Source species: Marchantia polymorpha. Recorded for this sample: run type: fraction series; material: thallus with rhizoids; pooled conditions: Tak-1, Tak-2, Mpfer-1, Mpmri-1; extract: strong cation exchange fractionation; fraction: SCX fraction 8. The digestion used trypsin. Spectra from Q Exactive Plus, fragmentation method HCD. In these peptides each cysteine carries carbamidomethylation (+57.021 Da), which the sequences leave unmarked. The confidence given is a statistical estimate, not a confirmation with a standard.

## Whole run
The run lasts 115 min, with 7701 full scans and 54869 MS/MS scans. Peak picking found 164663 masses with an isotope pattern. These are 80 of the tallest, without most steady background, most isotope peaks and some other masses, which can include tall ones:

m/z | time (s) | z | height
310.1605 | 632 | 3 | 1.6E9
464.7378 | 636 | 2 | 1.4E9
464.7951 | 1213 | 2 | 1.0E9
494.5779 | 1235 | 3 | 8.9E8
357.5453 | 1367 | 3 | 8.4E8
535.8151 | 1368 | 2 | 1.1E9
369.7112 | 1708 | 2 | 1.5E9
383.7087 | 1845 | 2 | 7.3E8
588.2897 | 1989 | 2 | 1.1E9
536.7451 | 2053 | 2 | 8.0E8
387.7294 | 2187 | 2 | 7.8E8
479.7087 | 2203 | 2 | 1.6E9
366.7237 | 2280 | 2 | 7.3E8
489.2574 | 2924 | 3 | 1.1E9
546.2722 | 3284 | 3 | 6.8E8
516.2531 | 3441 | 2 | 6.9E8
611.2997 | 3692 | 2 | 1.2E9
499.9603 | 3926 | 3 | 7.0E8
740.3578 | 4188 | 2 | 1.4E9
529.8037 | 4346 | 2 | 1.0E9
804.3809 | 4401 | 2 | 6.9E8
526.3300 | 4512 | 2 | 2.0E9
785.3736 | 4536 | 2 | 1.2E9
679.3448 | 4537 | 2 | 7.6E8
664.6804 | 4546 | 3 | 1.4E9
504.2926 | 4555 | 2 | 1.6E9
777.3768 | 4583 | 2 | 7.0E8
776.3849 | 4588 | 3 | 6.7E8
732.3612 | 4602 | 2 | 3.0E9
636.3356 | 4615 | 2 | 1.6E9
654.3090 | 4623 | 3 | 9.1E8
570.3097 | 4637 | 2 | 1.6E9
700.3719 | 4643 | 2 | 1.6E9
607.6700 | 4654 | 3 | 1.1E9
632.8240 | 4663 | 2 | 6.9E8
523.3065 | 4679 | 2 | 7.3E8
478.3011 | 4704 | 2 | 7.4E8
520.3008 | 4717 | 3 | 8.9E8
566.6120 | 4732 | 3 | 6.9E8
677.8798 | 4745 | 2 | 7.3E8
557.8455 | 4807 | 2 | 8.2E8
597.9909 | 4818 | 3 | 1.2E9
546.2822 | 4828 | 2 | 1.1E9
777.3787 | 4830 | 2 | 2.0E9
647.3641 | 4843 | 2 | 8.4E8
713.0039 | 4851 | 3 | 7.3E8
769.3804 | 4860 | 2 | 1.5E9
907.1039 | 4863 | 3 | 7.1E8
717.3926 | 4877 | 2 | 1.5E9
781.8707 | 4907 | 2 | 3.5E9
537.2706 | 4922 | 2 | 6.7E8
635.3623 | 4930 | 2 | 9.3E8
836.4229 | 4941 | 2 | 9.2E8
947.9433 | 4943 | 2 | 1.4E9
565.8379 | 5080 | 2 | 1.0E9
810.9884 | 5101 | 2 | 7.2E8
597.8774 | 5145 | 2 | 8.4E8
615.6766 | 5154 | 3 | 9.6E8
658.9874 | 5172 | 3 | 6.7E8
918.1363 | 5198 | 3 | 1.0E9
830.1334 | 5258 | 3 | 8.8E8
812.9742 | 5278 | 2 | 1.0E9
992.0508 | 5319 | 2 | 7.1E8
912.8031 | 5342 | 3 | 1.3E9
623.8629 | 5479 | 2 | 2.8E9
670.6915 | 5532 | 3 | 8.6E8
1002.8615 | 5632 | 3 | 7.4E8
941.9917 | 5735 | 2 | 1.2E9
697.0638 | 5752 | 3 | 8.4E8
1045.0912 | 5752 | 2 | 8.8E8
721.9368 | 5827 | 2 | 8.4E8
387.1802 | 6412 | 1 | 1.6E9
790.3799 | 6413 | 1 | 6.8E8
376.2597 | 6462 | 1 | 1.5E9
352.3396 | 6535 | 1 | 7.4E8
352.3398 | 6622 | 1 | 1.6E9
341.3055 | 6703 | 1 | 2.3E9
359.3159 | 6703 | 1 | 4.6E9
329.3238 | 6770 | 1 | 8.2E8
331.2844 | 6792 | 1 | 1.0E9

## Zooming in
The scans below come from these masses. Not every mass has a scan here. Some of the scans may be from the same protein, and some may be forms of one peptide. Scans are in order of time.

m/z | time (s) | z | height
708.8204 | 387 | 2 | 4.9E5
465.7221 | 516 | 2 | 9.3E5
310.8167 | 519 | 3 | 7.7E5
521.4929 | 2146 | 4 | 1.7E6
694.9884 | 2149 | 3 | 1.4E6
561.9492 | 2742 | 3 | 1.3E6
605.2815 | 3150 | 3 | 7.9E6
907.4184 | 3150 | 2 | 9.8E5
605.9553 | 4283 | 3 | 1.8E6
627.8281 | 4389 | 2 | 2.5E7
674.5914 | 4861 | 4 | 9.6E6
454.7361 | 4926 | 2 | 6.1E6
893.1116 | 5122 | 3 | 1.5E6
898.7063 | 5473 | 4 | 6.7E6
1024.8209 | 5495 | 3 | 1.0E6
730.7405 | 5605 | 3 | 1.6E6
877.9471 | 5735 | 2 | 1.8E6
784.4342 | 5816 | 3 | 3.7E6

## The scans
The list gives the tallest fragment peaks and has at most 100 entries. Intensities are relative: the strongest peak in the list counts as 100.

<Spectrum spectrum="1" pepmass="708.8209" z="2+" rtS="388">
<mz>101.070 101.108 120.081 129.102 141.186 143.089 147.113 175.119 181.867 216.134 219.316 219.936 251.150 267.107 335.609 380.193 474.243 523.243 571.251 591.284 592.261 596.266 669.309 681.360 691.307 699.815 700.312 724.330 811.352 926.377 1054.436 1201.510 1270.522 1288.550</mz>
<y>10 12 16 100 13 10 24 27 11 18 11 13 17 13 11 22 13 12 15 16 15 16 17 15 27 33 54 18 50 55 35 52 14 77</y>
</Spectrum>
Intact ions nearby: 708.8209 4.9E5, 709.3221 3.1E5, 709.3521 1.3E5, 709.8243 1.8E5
Candidate sequences:
  KSFQDSSNSSSSR	confident
From: PX domain-containing protein (AXG93_115s1410, A0A176W754)
Labelled peaks: 101.070 (immonium Q); 101.108 (a_1); 120.081 (immonium F); 175.119 (y_1); 216.134 (b_2); 474.243 (b_4-NH3); 523.243 (y_5); 592.261 (y_11-H2O++); 699.815 (parent-H2O++); 700.312 (parent-NH3++); 724.330 (y_7); 811.352 (y_8); 926.377 (y_9); 1054.436 (y_10); 1201.510 (y_11); 1270.522 (y_12-H2O); 1288.550 (y_12)

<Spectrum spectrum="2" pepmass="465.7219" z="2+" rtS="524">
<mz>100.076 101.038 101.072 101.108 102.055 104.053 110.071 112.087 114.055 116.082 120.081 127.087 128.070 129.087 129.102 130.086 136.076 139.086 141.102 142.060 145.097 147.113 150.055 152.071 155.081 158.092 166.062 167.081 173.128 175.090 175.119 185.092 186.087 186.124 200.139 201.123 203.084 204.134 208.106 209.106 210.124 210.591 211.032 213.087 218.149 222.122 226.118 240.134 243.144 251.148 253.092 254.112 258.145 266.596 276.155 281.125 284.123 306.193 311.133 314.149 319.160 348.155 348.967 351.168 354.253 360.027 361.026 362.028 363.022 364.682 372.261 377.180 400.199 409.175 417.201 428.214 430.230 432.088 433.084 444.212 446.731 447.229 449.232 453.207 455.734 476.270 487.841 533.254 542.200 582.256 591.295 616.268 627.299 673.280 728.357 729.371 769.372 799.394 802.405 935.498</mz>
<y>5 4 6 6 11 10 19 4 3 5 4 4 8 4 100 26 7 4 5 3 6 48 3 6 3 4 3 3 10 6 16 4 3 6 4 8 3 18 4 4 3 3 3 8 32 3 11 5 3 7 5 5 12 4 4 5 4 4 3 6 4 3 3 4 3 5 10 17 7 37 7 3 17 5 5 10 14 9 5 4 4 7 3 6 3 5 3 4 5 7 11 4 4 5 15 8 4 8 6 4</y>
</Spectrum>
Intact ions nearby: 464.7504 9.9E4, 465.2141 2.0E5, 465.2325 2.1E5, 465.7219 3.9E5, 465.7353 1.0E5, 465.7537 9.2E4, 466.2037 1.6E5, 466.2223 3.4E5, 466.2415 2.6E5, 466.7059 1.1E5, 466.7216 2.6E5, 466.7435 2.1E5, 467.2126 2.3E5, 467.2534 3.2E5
Candidate sequences:
  MAHDSIEK	confident
From: Fatty acid desaturase domain-containing protein (AXG93_2278s1000, A0A176WI48)
Labelled peaks: 101.108 (immonium K); 102.055 (immonium E); 104.053 (immonium M); 110.071 (immonium H); 129.102 (y_1-H2O); 130.086 (y_1-NH3); 147.113 (y_1); 175.090 (a_2); 203.084 (b_2); 258.145 (y_2-H2O); 276.155 (y_2); 364.682 (y_6++); 400.199 (y_7++); 453.207 (internal HDSI); 476.270 (y_4); 542.200 (b_5); 591.295 (y_5); 728.357 (y_6); 799.394 (y_7)

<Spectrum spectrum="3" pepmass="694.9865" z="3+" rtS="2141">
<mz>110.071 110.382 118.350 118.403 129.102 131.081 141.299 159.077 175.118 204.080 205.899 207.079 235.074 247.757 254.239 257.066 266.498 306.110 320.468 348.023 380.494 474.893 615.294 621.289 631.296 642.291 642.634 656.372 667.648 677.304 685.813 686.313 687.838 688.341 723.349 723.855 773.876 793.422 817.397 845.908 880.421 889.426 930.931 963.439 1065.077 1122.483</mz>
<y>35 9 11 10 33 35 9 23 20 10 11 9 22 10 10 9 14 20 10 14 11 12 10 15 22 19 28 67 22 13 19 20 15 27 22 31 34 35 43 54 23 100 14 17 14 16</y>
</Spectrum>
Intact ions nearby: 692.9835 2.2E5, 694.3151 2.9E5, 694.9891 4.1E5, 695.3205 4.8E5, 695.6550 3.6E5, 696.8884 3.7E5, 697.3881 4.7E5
Candidate sequences:
  SAM[Oxidation]SGSTALDESHHPLSSPR	confident
From: PX domain-containing protein (AXG93_115s1410, A0A176W754)
Labelled peaks: 110.071 (immonium H); 131.081 (a_2); 159.077 (b_2); 175.118 (y_1); 207.079 (internal M[Oxidation]S-CO); 235.074 (internal M[Oxidation]S); 306.110 (b_3); 631.296 (y_11++); 642.291 (y_18+++); 656.372 (y_6); 687.838 (y_12++); 723.349 (y_13++); 723.855 (y_13++ M+1); 773.876 (y_14++); 793.422 (y_7); 817.397 (y_15++); 845.908 (y_16++); 880.421 (y_17-H2O++); 889.426 (y_17++)

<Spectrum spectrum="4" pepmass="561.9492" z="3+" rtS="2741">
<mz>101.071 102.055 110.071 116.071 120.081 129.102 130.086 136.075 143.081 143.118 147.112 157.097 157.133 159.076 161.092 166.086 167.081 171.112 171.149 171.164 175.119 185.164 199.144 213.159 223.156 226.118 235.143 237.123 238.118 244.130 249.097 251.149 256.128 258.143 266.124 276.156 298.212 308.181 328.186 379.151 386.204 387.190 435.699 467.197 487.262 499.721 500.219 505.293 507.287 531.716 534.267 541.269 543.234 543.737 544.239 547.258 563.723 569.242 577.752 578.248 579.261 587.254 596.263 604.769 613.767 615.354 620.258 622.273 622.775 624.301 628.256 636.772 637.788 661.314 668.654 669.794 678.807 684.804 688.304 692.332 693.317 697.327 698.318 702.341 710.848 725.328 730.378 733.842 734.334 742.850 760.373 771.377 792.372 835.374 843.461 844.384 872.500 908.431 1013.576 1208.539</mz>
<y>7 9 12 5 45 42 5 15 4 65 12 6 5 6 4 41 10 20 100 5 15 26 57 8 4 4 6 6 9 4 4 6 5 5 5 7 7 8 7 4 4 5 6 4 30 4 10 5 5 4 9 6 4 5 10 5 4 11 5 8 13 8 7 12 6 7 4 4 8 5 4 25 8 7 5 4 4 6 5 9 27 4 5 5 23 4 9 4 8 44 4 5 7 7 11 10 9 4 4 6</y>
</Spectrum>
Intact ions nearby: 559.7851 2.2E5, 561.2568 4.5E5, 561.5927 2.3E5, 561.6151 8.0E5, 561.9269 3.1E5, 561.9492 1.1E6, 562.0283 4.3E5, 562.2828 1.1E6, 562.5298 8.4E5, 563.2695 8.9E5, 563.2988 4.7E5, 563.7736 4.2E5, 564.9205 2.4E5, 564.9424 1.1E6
Candidate sequences:
  VVVIDANHFM[Oxidation]HQEK via the M+1 peak	confident
From: AB hydrolase-1 domain-containing protein (Mp_1g09640, A0AAF6ANC1)
Labelled peaks: 101.071 (immonium Q); 102.055 (immonium E); 110.071 (immonium H); 120.081 (immonium F); 129.102 (y_1-H2O); 130.086 (y_1-NH3); 147.112 (y_1); 171.149 (a_2); 199.144 (b_2); 258.143 (y_2-H2O); 276.156 (y_2); 298.212 (b_3); 328.186 (internal VID); 386.204 (y_3-H2O); 387.190 (y_3-NH3); 541.269 (y_4); 543.737 (y_8++); 544.239 (y_8++ M+1); 547.258 (y_9-CH4SO++); 579.261 (y_9++); 604.769 (y_10-CH4SO++); 628.256 (y_10-NH3++); 636.772 (y_10++); 661.314 (y_11-CH4SO++); 684.804 (y_11-NH3++); 688.304 (y_5); 693.317 (y_11++); 710.848 (y_12-CH4SO++); 733.842 (y_12-H2O++); 734.334 (y_12-NH3++); 742.850 (y_12++); 771.377 (y_6-CH4SO); 792.372 (y_13++); 835.374 (y_6); 908.431 (y_7-CH4SO); 1208.539 (y_10-CH4SO)

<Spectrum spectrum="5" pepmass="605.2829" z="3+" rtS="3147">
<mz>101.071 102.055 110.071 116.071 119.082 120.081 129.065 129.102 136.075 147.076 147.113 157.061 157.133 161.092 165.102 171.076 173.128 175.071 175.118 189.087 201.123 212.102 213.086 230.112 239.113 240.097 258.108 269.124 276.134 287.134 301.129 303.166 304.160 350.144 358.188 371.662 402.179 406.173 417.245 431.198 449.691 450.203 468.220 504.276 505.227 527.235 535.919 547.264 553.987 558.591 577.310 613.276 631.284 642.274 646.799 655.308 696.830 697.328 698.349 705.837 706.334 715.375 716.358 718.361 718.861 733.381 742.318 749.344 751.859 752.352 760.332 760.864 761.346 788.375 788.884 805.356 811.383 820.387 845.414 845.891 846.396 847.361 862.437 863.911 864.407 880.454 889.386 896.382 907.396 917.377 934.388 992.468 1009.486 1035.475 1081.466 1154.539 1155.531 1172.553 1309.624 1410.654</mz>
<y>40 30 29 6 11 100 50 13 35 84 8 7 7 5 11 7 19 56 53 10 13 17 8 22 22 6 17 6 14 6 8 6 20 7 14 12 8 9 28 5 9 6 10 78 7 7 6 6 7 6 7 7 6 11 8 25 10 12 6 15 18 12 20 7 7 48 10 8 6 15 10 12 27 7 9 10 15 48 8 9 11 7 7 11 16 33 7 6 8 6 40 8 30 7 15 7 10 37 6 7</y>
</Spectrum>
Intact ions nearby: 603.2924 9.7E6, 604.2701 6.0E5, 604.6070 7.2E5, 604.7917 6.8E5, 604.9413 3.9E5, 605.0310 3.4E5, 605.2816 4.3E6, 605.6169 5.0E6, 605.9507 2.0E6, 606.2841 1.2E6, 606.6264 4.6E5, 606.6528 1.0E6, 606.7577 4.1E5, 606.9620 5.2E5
Candidate sequences:
  SSTQTHYEFQTSLER	confident
From: Large ribosomal RNA subunit accumulation protein YceD (AXG93_4689s1470, A0A176WKG1)
Labelled peaks: 101.071 (immonium Q); 102.055 (immonium E); 110.071 (immonium H); 120.081 (immonium F); 136.075 (immonium Y); 147.076 (a_2); 157.061 (b_2-H2O); 161.092 (internal ST-CO); 171.076 (internal ST-H2O); 173.128 (internal SL-CO); 175.071 (b_2); 175.118 (y_1); 189.087 (internal ST); 201.123 (internal SL); 212.102 (internal TQ-H2O); 230.112 (internal TQ); 239.113 (internal TH); 258.108 (b_3-H2O); 276.134 (internal FQ); 287.134 (y_2-NH3); 301.129 (internal HY); 303.166 (y_5++); 304.160 (y_2); 358.188 (y_6-H2O++); 402.179 (internal THY); 417.245 (y_3); 468.220 (internal TQTH); 504.276 (y_4); 505.227 (b_5); 547.264 (y_13+++); 642.274 (b_6); 646.799 (y_10-NH3++); 655.308 (y_10++); 696.830 (y_11-H2O++); 697.328 (y_11-NH3++); 705.837 (y_11++); 706.334 (y_11++ M+1); 715.375 (y_6-H2O); 716.358 (y_6-NH3); 733.381 (y_6); 760.864 (y_12-H2O++); 761.346 (y_12-NH3++); 805.356 (b_7); 811.383 (y_13-H2O++); 820.387 (y_13++); 862.437 (y_7-H2O); 863.911 (y_14++); 864.407 (y_14++ M+1); 880.454 (y_7); 917.377 (b_8-NH3); 934.388 (b_8); 992.468 (y_8-NH3); 1009.486 (y_8); 1081.466 (b_9); 1154.539 (y_9-H2O); 1155.531 (y_9-NH3); 1172.553 (y_9); 1309.624 (y_10); 1410.654 (y_11)

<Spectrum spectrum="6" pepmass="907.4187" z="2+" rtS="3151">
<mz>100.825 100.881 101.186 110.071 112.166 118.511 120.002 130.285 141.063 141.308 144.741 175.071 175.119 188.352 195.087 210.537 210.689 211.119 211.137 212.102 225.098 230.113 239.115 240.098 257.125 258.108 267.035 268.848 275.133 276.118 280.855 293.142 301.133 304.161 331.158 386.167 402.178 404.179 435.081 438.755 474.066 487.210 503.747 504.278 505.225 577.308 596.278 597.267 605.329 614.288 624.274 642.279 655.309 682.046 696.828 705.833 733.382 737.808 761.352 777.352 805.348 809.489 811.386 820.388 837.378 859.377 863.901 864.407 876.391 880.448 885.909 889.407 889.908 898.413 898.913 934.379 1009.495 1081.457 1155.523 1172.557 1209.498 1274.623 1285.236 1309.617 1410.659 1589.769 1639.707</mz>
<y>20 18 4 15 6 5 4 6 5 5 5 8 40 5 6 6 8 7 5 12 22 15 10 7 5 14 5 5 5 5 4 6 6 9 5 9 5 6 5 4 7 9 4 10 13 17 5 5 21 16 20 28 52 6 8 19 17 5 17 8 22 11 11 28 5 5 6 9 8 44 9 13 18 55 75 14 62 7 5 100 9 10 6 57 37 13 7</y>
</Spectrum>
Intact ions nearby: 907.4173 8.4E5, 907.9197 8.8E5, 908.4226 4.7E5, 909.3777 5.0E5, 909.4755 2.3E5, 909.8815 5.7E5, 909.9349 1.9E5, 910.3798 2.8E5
Same neutral mass as scan 5, in a different charge state and at about the same time. Shared peaks include scan 5's y_8, y_9, y_10, y_10++, y_11, y_11++, y_13++ and y_14++.
Candidate sequences:
  SSTQTHYEFQTSLER	confident
From: Large ribosomal RNA subunit accumulation protein YceD (AXG93_4689s1470, A0A176WKG1)
Labelled peaks: 110.071 (immonium H); 175.071 (b_2); 175.119 (y_1); 211.119 (internal TH-CO); 212.102 (internal TQ-H2O); 230.113 (internal TQ); 239.115 (internal TH); 258.108 (b_3-H2O); 276.118 (b_3); 304.161 (y_2); 331.158 (internal TQT); 386.167 (b_4-H2O); 402.178 (internal THY); 404.179 (b_4); 487.210 (b_5-H2O); 504.278 (y_4); 505.225 (b_5); 605.329 (y_5); 614.288 (a_6); 624.274 (b_6-H2O); 642.279 (b_6); 655.309 (y_10++); 696.828 (y_11-H2O++); 705.833 (y_11++); 733.382 (y_6); 761.352 (y_12-NH3++); 777.352 (a_7); 805.348 (b_7); 811.386 (y_13-H2O++); 820.388 (y_13++); 863.901 (y_14++); 864.407 (y_14++ M+1); 880.448 (y_7); 898.413 (parent-H2O++); 898.913 (parent-NH3++); 934.379 (b_8); 1009.495 (y_8); 1081.457 (b_9); 1155.523 (y_9-NH3); 1172.557 (y_9); 1209.498 (b_10); 1309.617 (y_10); 1410.659 (y_11); 1639.707 (b_14)

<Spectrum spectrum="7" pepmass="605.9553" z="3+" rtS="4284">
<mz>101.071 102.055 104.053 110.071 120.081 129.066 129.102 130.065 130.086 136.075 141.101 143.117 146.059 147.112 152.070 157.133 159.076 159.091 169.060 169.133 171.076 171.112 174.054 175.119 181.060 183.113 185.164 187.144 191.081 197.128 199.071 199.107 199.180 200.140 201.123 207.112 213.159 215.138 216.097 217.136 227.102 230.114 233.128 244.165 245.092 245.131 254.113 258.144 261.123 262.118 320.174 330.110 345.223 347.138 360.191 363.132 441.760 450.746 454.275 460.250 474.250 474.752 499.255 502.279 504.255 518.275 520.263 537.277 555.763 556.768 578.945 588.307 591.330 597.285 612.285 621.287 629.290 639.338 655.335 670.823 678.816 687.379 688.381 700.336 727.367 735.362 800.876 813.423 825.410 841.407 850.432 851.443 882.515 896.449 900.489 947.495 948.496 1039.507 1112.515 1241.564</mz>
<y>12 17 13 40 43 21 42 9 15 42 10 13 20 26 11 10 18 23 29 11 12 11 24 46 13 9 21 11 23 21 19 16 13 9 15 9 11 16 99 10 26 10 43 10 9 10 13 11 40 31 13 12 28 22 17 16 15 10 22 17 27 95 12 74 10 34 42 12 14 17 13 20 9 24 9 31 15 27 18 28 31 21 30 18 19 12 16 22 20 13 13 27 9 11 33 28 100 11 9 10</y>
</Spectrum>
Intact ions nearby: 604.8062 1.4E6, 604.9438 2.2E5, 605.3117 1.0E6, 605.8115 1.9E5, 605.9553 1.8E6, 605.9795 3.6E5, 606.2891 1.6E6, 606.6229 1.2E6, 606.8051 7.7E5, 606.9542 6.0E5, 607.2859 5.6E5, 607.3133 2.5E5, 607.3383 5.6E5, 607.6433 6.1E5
Candidate sequences:
  TNM[Oxidation]LVEDTAWHPVMR	confident
From: Fatty acid desaturase domain-containing protein (AXG93_2278s1000, A0A176WI48)
Labelled peaks: 102.055 (immonium E); 104.053 (immonium M); 110.071 (immonium H); 159.091 (immonium W); 175.119 (y_1); 199.071 (b_2-NH3); 216.097 (b_2); 320.174 (y_5++); 363.132 (b_3); 499.255 (y_8++); 502.279 (y_4); 520.263 (internal WHPV); 556.768 (y_9++); 612.285 (y_10-H2O++); 621.287 (y_10++); 639.338 (y_5); 670.823 (y_11++); 727.367 (y_12++); 800.876 (y_13++); 825.410 (y_6); 896.449 (y_7); 1112.515 (y_9); 1241.564 (y_10)

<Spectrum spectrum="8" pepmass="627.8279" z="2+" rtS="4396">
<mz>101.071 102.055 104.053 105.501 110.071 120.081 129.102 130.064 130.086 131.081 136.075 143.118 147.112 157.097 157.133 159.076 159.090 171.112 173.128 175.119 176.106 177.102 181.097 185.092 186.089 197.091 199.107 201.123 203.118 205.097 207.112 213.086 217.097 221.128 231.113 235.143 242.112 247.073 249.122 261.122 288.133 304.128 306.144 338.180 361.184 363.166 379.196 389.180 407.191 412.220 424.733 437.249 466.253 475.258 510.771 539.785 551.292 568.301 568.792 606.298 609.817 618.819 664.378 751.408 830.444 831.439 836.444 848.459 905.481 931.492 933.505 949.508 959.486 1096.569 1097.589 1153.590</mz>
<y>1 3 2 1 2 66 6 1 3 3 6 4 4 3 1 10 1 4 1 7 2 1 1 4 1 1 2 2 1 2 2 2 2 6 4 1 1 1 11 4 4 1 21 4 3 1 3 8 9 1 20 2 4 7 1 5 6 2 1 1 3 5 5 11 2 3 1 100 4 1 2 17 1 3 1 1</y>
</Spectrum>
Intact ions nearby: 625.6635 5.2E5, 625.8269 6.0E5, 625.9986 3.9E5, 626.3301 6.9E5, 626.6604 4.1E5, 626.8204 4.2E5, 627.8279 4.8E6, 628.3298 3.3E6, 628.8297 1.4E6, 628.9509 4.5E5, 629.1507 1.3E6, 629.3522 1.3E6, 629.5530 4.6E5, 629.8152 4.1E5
Candidate sequences:
  TGFTPSLNVYR	confident
From: AB hydrolase-1 domain-containing protein (Mp_1g09640, A0AAF6ANC1)
Labelled peaks: 120.081 (immonium F); 131.081 (a_2); 136.075 (immonium Y); 157.097 (internal PS-CO); 159.076 (b_2); 171.112 (internal TP-CO); 173.128 (internal SL-CO); 175.119 (y_1); 177.102 (internal GF-CO); 181.097 (internal TP-H2O); 185.092 (internal PS); 199.107 (internal TP); 201.123 (internal SL); 205.097 (internal GF); 221.128 (internal FT-CO); 231.113 (internal FT-H2O); 249.122 (internal FT); 288.133 (b_3-H2O); 306.144 (b_3); 338.180 (y_2); 379.196 (a_4); 389.180 (b_4-H2O); 407.191 (b_4); 412.220 (internal PSLN); 424.733 (y_7++); 437.249 (y_3); 466.253 (y_8-H2O++); 475.258 (y_8++); 539.785 (y_9-H2O++); 551.292 (y_4); 568.301 (y_10-H2O++); 568.792 (y_10-NH3++); 618.819 (parent-H2O++); 664.378 (y_5); 751.408 (y_6); 830.444 (y_7-H2O); 831.439 (y_7-NH3); 848.459 (y_7); 931.492 (y_8-H2O); 949.508 (y_8); 1096.569 (y_9); 1153.590 (y_10)

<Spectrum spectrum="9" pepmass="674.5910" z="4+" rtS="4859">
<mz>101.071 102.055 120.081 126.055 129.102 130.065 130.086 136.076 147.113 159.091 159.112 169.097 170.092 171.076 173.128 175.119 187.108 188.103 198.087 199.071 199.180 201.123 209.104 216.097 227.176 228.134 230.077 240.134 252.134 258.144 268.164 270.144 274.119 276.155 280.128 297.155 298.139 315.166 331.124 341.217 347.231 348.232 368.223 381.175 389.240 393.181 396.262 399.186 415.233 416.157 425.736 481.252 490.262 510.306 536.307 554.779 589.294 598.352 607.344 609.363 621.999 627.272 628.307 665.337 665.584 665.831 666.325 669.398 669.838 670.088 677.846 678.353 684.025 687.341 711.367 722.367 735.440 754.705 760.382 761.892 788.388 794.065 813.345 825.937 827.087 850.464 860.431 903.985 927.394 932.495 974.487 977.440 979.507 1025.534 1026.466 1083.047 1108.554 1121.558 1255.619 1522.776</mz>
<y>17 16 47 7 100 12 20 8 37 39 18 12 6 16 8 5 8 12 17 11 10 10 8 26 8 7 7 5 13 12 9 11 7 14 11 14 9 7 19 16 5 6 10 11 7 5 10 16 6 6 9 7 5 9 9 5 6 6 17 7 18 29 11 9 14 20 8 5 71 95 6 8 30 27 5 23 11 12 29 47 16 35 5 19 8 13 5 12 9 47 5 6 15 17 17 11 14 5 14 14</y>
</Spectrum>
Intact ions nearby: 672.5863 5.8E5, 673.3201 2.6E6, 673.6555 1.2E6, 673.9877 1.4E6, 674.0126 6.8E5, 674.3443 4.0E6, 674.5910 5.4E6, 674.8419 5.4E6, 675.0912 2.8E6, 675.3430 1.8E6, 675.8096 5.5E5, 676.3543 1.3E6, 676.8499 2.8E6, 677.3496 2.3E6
Candidate sequences:
  QSVTNDWGGVKPAVFEEDKAFLEK via the M+1 peak	confident
From: PX domain-containing protein (AXG93_115s1410, A0A176W754)
Labelled peaks: 101.071 (a_1); 102.055 (immonium E); 120.081 (immonium F); 129.102 (y_1-H2O); 130.086 (y_1-NH3); 147.113 (y_1); 159.091 (immonium W); 159.112 (internal SV-CO); 169.097 (internal PA); 173.128 (internal VT-CO); 187.108 (internal SV); 188.103 (a_2); 198.087 (b_2-H2O); 199.071 (b_2-NH3); 201.123 (internal VT); 216.097 (b_2); 230.077 (internal ND); 258.144 (y_2-H2O); 268.164 (internal PAV); 276.155 (y_2); 297.155 (b_3-H2O); 298.139 (b_3-NH3); 315.166 (b_3); 331.124 (internal TND); 368.223 (y_6++); 389.240 (y_3); 396.262 (internal VKPA); 399.186 (b_4-NH3); 415.233 (internal PAVF); 416.157 (internal NDW); 425.736 (y_7++); 481.252 (y_8-H2O++); 490.262 (y_8++); 536.307 (y_4); 554.779 (y_9++); 607.344 (y_5); 621.999 (y_17+++); 627.272 (b_6-H2O); 628.307 (y_10++); 669.838 (parent-H2O++++); 670.088 (parent-NH3++++); 677.846 (y_11++); 678.353 (y_11++ M+1); 684.025 (y_18+++); 711.367 (b_14-H2O++); 722.367 (y_19+++); 735.440 (y_6); 760.382 (y_20+++); 761.892 (y_13++); 794.065 (y_21+++); 813.345 (b_7-H2O); 825.937 (y_14++); 827.087 (y_22+++); 850.464 (y_7); 903.985 (y_16++); 927.394 (b_9-H2O); 932.495 (y_17++); 979.507 (y_8); 1025.534 (y_18++); 1026.466 (b_10-H2O); 1083.047 (y_19++); 1108.554 (y_9); 1255.619 (y_10); 1522.776 (y_13)

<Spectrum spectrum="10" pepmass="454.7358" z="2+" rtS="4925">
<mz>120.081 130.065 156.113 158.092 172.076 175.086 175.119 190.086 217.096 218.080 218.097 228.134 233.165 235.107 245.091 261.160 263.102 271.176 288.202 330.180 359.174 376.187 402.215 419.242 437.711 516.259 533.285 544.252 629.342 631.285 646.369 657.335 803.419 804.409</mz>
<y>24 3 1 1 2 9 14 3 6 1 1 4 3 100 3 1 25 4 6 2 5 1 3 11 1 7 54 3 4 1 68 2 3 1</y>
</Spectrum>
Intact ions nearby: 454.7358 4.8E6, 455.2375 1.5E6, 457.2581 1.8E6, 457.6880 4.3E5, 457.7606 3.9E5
Candidate sequences:
  DFLNMIR	confident
From: PX domain-containing protein (AXG93_115s1410, A0A176W754)
Labelled peaks: 120.081 (immonium F); 158.092 (y_1-NH3); 175.119 (y_1); 228.134 (internal LN); 233.165 (internal FL-CO); 235.107 (a_2); 245.091 (b_2-H2O); 261.160 (internal FL); 263.102 (b_2); 271.176 (y_2-NH3); 288.202 (y_2); 359.174 (internal LNM); 376.187 (b_3); 402.215 (y_3-NH3); 419.242 (y_3); 516.259 (y_4-NH3); 533.285 (y_4); 629.342 (y_5-NH3); 646.369 (y_5)

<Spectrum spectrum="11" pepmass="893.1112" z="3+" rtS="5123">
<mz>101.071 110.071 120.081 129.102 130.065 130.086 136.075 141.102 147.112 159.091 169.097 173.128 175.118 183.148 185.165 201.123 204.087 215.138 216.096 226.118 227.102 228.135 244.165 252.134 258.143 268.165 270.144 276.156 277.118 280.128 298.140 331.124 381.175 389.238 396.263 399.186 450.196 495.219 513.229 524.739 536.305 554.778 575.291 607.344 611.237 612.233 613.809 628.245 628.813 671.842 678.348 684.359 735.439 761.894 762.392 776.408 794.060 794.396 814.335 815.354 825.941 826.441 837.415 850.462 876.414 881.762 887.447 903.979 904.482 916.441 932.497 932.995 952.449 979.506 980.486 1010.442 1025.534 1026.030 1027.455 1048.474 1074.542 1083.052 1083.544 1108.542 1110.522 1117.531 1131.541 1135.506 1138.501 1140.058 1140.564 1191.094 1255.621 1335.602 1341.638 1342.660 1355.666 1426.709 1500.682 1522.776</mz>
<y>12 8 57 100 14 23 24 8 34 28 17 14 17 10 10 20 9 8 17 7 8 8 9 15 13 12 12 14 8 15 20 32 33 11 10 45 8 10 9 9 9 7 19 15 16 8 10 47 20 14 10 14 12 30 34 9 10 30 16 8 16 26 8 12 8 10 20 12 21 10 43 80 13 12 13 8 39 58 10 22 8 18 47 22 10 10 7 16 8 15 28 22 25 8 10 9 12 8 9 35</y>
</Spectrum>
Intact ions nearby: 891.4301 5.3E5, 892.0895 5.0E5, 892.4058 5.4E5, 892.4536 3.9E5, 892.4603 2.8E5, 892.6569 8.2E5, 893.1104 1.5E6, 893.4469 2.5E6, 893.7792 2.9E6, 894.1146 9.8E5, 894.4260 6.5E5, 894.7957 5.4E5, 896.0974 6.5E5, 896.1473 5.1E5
Candidate sequences:
  [Gln->pyro-Glu]-QSVTNDWGGVKPAVFEEDKAFLEK	confident
From: PX domain-containing protein (AXG93_115s1410, A0A176W754)
Labelled peaks: 101.071 (immonium Q); 120.081 (immonium F); 129.102 (y_1-H2O); 130.086 (y_1-NH3); 141.102 (internal PA-CO); 147.112 (y_1); 159.091 (immonium W); 169.097 (internal PA); 173.128 (internal VT-CO); 201.123 (internal VT); 216.096 (internal TN); 258.143 (y_2-H2O); 268.165 (internal PAV); 270.144 (a_3); 276.156 (y_2); 277.118 (internal FE); 280.128 (b_3-H2O); 298.140 (b_3); 331.124 (internal TND); 381.175 (b_4-H2O); 389.238 (y_3); 399.186 (b_4); 495.219 (b_5-H2O); 513.229 (b_5); 536.305 (y_4); 554.778 (y_9++); 607.344 (y_5); 611.237 (b_6-NH3); 628.245 (b_6); 735.439 (y_6); 761.894 (y_13++); 762.392 (y_13++ M+1); 794.060 (y_21+++); 814.335 (b_7); 825.941 (y_14++); 826.441 (y_14++ M+1); 850.462 (y_7); 887.447 (parent-NH3+++); 903.979 (y_16++); 904.482 (y_16++ M+1); 932.497 (y_17++); 932.995 (y_17++ M+1); 979.506 (y_8); 1025.534 (y_18++); 1026.030 (y_18++ M+1); 1027.455 (b_10); 1074.542 (y_19-NH3++); 1083.052 (y_19++); 1108.542 (y_9); 1131.541 (y_20-NH3++); 1138.501 (b_11-NH3); 1140.058 (y_20++); 1140.564 (y_20++ M+1); 1255.621 (y_10); 1522.776 (y_13)

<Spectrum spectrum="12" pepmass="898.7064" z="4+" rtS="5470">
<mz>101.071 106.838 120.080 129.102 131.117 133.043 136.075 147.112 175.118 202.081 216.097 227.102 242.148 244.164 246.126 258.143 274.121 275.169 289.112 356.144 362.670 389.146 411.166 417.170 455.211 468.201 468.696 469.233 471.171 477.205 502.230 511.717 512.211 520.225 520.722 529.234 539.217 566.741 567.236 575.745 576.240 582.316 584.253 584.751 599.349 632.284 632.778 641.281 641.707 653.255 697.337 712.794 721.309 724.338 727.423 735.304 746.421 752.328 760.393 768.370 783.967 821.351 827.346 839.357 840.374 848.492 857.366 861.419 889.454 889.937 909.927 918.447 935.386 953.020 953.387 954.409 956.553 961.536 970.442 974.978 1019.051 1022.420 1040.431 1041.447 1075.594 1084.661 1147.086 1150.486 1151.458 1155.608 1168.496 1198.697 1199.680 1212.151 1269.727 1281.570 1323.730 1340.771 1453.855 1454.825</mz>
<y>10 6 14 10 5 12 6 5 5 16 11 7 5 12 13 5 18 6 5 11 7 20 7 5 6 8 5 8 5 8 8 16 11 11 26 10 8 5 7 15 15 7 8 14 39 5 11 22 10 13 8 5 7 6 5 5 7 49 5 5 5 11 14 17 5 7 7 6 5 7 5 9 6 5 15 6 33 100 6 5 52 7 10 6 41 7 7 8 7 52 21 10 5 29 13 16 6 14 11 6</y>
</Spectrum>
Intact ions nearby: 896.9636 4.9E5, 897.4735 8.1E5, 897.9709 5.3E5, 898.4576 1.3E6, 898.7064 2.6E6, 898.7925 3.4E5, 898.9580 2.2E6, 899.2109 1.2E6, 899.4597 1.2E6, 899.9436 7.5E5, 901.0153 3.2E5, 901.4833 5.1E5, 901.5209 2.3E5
Candidate sequences:
  DTGHQNVSNSQLCLDPEEILAANKPLFPNLQK via the M+1 peak	confident
From: AB hydrolase-1 domain-containing protein (Mp_1g09640, A0AAF6ANC1)
Labelled peaks: 101.071 (immonium Q); 120.080 (immonium F); 129.102 (y_1-H2O); 133.043 (immonium C(cam)); 147.112 (y_1); 202.081 (internal SN); 216.097 (internal SQ); 227.102 (internal PE); 242.148 (internal QL); 246.126 (internal LC-CO); 258.143 (y_2-NH3); 274.121 (internal LC); 275.169 (y_2); 289.112 (internal SNS); 356.144 (internal PEE); 389.146 (internal CLD); 411.166 (b_4); 417.170 (internal SNSQ); 455.211 (internal LDPE); 468.201 (b_9-H2O++); 468.696 (b_9-NH3++); 471.171 (internal DPEE); 477.205 (b_9++); 502.230 (internal LCLD); 511.717 (b_10-H2O++); 512.211 (b_10-NH3++); 520.722 (b_10++); 539.217 (b_5); 575.745 (b_11-H2O++); 576.240 (b_11-NH3++); 582.316 (y_5-NH3); 584.751 (b_11++); 599.349 (y_5); 632.284 (b_12-H2O++); 632.778 (b_12-NH3++); 653.255 (b_6); 712.794 (b_13-NH3++); 721.309 (b_13++); 724.338 (a_7); 727.423 (y_13++); 735.304 (b_7-NH3); 746.421 (y_6); 752.328 (b_7); 783.967 (y_14++); 821.351 (b_8-H2O); 839.357 (b_8); 848.492 (y_15++); 935.386 (b_9-H2O); 953.020 (y_17-NH3++); 956.553 (y_8); 961.536 (y_17++); 1019.051 (y_18++); 1022.420 (b_10-H2O); 1040.431 (b_10); 1075.594 (y_19++); 1084.661 (y_9); 1147.086 (y_20-NH3++); 1150.486 (b_11-H2O); 1151.458 (b_11-NH3); 1155.608 (y_20++); 1168.496 (b_11); 1198.697 (y_10); 1212.151 (y_21++); 1269.727 (y_11); 1281.570 (b_12); 1323.730 (y_12-NH3); 1340.771 (y_12); 1453.855 (y_13)

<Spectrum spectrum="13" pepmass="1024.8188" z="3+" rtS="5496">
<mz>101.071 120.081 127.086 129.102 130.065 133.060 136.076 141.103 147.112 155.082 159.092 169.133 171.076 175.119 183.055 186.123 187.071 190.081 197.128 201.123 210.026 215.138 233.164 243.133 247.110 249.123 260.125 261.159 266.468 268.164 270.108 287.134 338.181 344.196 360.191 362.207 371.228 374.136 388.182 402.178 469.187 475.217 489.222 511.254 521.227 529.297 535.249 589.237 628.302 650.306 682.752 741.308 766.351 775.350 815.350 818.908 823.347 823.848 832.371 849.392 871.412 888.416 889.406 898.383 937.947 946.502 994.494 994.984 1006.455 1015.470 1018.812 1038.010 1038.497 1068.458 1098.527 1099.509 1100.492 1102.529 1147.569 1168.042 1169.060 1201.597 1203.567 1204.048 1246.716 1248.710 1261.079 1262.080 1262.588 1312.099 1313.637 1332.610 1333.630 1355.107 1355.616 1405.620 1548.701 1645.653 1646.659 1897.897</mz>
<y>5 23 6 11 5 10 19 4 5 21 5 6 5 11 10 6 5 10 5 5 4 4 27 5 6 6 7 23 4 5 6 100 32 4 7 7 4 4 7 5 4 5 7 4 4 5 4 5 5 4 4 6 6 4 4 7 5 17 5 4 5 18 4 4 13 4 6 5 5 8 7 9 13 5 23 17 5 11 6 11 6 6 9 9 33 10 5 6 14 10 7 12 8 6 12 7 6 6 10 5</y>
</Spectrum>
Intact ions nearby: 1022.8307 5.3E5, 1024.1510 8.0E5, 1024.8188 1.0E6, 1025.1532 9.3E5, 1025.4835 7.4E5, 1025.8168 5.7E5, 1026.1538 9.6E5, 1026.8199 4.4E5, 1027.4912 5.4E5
Candidate sequences:
  LFTSTDAMESLVLDQSPHPFLSNSDYR via the M+2 peak	confident
From: PX domain-containing protein (AXG93_115s1410, A0A176W754)
Labelled peaks: 101.071 (immonium Q); 120.081 (immonium F); 136.076 (immonium Y); 175.119 (y_1); 233.164 (a_2); 261.159 (b_2); 338.181 (y_2); 344.196 (b_3-H2O); 362.207 (b_3); 741.308 (y_6); 823.347 (y_14-NH3++); 823.848 (y_14-NH3++ M+1); 849.392 (b_8-H2O); 888.416 (y_15++); 937.947 (y_16++); 994.494 (y_17++); 1038.010 (y_18++); 1098.527 (y_9); 1100.492 (b_20-NH3++); 1102.529 (y_19++); 1168.042 (y_20++); 1203.567 (y_21++); 1261.079 (y_22++); 1332.610 (y_11); 1355.107 (y_24++); 1355.616 (y_24++ M+1); 1405.620 (y_25++)

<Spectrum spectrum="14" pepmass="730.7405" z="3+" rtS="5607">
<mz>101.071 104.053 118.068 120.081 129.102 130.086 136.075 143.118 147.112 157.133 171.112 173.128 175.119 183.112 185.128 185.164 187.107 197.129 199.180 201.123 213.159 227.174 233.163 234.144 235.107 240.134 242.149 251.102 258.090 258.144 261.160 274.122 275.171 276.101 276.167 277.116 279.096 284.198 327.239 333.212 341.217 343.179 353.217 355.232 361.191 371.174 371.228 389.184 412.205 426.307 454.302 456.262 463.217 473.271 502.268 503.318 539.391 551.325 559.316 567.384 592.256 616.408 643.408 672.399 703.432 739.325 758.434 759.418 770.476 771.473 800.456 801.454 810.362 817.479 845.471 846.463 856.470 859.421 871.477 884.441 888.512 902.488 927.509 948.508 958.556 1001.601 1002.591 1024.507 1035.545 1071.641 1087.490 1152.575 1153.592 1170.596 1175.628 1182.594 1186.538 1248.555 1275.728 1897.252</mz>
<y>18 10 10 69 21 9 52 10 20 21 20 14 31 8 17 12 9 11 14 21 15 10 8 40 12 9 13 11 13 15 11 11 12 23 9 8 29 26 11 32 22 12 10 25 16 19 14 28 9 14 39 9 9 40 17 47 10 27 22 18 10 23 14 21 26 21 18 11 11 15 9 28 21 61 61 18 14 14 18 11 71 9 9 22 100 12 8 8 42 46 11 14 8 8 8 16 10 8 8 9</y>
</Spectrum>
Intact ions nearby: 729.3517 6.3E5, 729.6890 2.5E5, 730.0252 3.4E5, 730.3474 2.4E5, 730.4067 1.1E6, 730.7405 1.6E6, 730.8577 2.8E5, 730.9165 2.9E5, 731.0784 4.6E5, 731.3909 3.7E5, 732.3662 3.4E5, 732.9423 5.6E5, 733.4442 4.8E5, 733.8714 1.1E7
Candidate sequences:
  LGLAVLSSDASSSLANSIGIVSK via the M+1 peak	confident
From: Large ribosomal RNA subunit accumulation protein YceD (AXG93_4689s1470, A0A176WKG1)
Labelled peaks: 129.102 (y_1-H2O); 130.086 (y_1-NH3); 143.118 (a_2); 147.112 (y_1); 171.112 (b_2); 234.144 (y_2); 240.134 (internal SIG-H2O); 242.149 (internal GLA); 258.144 (internal SIG); 284.198 (b_3); 327.239 (a_4); 333.212 (y_3); 341.217 (internal GLAV); 355.232 (b_4); 371.228 (internal AVLS); 426.307 (a_5); 454.302 (b_5); 503.318 (y_5); 539.391 (a_6); 567.384 (b_6); 616.408 (y_6); 703.432 (y_7); 800.456 (y_8-NH3); 801.454 (y_8-NH3 M+1); 817.479 (y_8); 856.470 (b_9); 871.477 (y_9-NH3); 888.512 (y_9); 927.509 (b_10); 1001.601 (y_10); 1170.596 (b_13-H2O)

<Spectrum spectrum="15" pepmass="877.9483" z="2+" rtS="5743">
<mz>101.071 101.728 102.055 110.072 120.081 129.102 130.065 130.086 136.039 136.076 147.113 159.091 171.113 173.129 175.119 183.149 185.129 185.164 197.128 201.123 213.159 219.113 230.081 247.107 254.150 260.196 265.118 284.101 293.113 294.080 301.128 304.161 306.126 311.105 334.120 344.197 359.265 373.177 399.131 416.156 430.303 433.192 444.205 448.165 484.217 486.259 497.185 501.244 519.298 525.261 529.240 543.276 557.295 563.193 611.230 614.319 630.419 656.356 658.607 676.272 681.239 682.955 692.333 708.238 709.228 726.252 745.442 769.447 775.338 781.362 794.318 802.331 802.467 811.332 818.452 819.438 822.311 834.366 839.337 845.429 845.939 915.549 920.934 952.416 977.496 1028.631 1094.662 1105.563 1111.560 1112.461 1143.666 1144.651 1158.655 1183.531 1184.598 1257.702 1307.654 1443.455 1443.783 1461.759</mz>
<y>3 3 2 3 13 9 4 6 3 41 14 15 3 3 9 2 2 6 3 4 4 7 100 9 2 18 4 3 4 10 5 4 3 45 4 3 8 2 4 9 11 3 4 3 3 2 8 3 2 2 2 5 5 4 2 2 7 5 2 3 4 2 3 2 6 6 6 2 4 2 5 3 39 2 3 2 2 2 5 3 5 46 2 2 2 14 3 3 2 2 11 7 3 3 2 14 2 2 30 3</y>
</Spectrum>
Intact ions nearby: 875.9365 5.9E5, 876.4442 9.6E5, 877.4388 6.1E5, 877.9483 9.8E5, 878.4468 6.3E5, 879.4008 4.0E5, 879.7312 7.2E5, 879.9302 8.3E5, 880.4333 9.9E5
Candidate sequences:
  YM[Oxidation]WNDIIGDTVAVLK via the M+1 peak	confident
From: AB hydrolase-1 domain-containing protein (Mp_1g09640, A0AAF6ANC1)
Labelled peaks: 129.102 (y_1-H2O); 130.086 (y_1-NH3); 136.076 (immonium Y); 147.113 (y_1); 159.091 (immonium W); 171.113 (internal IG); 173.129 (internal TV-CO); 185.164 (internal VL-CO); 201.123 (internal TV); 213.159 (internal VL); 247.107 (b_2-CH4SO); 260.196 (y_2); 301.128 (internal WN); 306.126 (internal M[Oxidation]W-CO); 311.105 (b_2); 334.120 (internal M[Oxidation]W); 359.265 (y_3); 416.156 (internal WND); 430.303 (y_4); 448.165 (internal M[Oxidation]WN); 497.185 (b_3); 529.240 (internal WNDI); 563.193 (internal M[Oxidation]WND); 611.230 (b_4); 630.419 (y_6); 708.238 (b_5-H2O); 709.228 (b_5-NH3); 726.252 (b_5); 745.442 (y_7); 775.338 (b_6-CH4SO); 802.467 (y_8); 822.311 (b_6-NH3); 839.337 (b_6); 915.549 (y_9); 952.416 (b_7); 1028.631 (y_10); 1143.666 (y_11); 1257.702 (y_12); 1443.783 (y_13)

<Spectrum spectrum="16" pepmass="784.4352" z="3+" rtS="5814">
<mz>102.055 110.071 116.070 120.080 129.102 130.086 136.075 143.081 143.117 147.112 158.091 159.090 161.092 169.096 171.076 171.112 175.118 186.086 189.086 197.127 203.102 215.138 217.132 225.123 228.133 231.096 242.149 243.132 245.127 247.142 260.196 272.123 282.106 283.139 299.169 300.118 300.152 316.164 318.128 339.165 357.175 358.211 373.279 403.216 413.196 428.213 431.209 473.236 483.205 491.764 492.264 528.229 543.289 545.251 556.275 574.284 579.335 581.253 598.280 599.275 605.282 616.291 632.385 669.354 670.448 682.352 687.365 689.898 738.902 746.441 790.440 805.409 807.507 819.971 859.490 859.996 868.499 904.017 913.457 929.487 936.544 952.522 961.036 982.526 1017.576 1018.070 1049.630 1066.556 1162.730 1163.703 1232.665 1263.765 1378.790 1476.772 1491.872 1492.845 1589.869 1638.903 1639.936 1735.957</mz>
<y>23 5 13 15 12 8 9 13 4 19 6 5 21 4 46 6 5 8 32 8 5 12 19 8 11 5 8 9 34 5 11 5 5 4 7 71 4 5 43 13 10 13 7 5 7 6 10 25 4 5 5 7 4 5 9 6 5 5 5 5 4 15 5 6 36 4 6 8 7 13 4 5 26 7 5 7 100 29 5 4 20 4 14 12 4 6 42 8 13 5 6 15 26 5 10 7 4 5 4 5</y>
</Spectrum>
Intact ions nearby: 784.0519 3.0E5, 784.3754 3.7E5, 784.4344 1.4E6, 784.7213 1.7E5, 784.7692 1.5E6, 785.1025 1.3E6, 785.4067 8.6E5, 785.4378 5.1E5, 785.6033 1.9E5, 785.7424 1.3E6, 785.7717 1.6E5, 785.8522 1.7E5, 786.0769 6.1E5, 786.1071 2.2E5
Candidate sequences:
  STELNAPFIDTILEHPSLLIK	confident
From: AB hydrolase-1 domain-containing protein (Mp_1g09640, A0AAF6ANC1)
Labelled peaks: 102.055 (immonium E); 110.071 (immonium H); 120.080 (immonium F); 129.102 (y_1-H2O); 130.086 (y_1-NH3); 147.112 (y_1); 158.091 (internal NA-CO); 161.092 (a_2); 169.096 (internal AP); 171.076 (b_2-H2O); 186.086 (internal NA); 189.086 (b_2); 197.127 (internal TI-H2O); 203.102 (internal TE-CO); 215.138 (internal TI); 217.132 (internal PF-CO); 225.123 (internal EL-H2O); 228.133 (internal LN); 231.096 (internal TE); 243.132 (internal EL); 245.127 (internal PF); 260.196 (y_2); 283.139 (internal NAP); 299.169 (internal LNA); 300.118 (b_3-H2O); 316.164 (internal APF); 318.128 (b_3); 339.165 (internal ELN-H2O); 357.175 (internal ELN); 358.211 (internal PFI); 373.279 (y_3); 403.216 (a_4); 428.213 (internal ELNA); 431.209 (b_4); 473.236 (internal PFID); 528.229 (b_5-NH3); 545.251 (b_5); 574.284 (internal PFIDT); 598.280 (b_6-H2O); 616.291 (b_6); 632.385 (y_11++); 670.448 (y_6); 687.365 (internal PFIDTI); 689.898 (y_12++); 746.441 (y_13++); 807.507 (y_7); 819.971 (y_14++); 859.490 (y_15-H2O++); 859.996 (y_15-H2O++ M+1); 868.499 (y_15++); 904.017 (y_16++); 936.544 (y_8); 952.522 (y_17-NH3++); 961.036 (y_17++); 1017.576 (y_18++); 1018.070 (y_18++ M+1); 1049.630 (y_9); 1263.765 (y_11); 1378.790 (y_12); 1491.872 (y_13)

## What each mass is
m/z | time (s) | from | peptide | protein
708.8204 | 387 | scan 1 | KSFQDSSNSSSSR | PX domain-containing protein (A0A176W754)
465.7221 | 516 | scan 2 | MAHDSIEK | Fatty acid desaturase domain-containing protein (A0A176WI48)
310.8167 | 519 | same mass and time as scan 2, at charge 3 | MAHDSIEK | Fatty acid desaturase domain-containing protein (A0A176WI48)
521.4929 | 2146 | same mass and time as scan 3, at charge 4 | SAM[Oxidation]SGSTALDESHHPLSSPR | PX domain-containing protein (A0A176W754)
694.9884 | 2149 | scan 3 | SAM[Oxidation]SGSTALDESHHPLSSPR | PX domain-containing protein (A0A176W754)
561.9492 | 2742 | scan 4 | VVVIDANHFM[Oxidation]HQEK via the M+1 peak | AB hydrolase-1 domain-containing protein (A0AAF6ANC1)
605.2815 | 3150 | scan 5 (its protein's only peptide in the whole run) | SSTQTHYEFQTSLER | Large ribosomal RNA subunit accumulation protein YceD (A0A176WKG1) (rests on one peptide)
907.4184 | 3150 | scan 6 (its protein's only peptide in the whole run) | SSTQTHYEFQTSLER | Large ribosomal RNA subunit accumulation protein YceD (A0A176WKG1) (rests on one peptide)
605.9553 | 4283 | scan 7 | TNM[Oxidation]LVEDTAWHPVMR | Fatty acid desaturase domain-containing protein (A0A176WI48)
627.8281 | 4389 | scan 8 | TGFTPSLNVYR | AB hydrolase-1 domain-containing protein (A0AAF6ANC1)
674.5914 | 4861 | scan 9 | QSVTNDWGGVKPAVFEEDKAFLEK via the M+1 peak | PX domain-containing protein (A0A176W754)
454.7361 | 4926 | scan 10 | DFLNMIR | PX domain-containing protein (A0A176W754)
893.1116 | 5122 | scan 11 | [Gln->pyro-Glu]-QSVTNDWGGVKPAVFEEDKAFLEK | PX domain-containing protein (A0A176W754)
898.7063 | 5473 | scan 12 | DTGHQNVSNSQLCLDPEEILAANKPLFPNLQK via the M+1 peak | AB hydrolase-1 domain-containing protein (A0AAF6ANC1)
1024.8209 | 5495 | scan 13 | LFTSTDAMESLVLDQSPHPFLSNSDYR via the M+2 peak | PX domain-containing protein (A0A176W754)
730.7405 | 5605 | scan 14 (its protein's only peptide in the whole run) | LGLAVLSSDASSSLANSIGIVSK via the M+1 peak | Large ribosomal RNA subunit accumulation protein YceD (A0A176WKG1) (rests on one peptide)
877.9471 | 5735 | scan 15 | YM[Oxidation]WNDIIGDTVAVLK via the M+1 peak | AB hydrolase-1 domain-containing protein (A0AAF6ANC1)
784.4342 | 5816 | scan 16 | STELNAPFIDTILEHPSLLIK | AB hydrolase-1 domain-containing protein (A0AAF6ANC1)

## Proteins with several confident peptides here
- Scans 1, 3, 9, 10, 11 and 13: 5 peptides of PX domain-containing protein (AXG93_115s1410, A0A176W754). These scans cover residues 14-60, 74-86, 319-342 and 533-539 of its 583 residues.
- Scans 2 and 7: 2 peptides of Fatty acid desaturase domain-containing protein (AXG93_2278s1000, A0A176WI48). These scans cover residues 227-241 and 397-404 of its 461 residues.
- Scans 4, 8, 12, 15 and 16: 5 peptides of AB hydrolase-1 domain-containing protein (Mp_1g09640, A0AAF6ANC1). These scans cover residues 79-93, 224-234, 239-259 and 263-308 of its 326 residues.
- Scans 5, 6 and 14: 2 peptides of Large ribosomal RNA subunit accumulation protein YceD (AXG93_4689s1470, A0A176WKG1). These scans cover residues 112-149 of its 333 residues.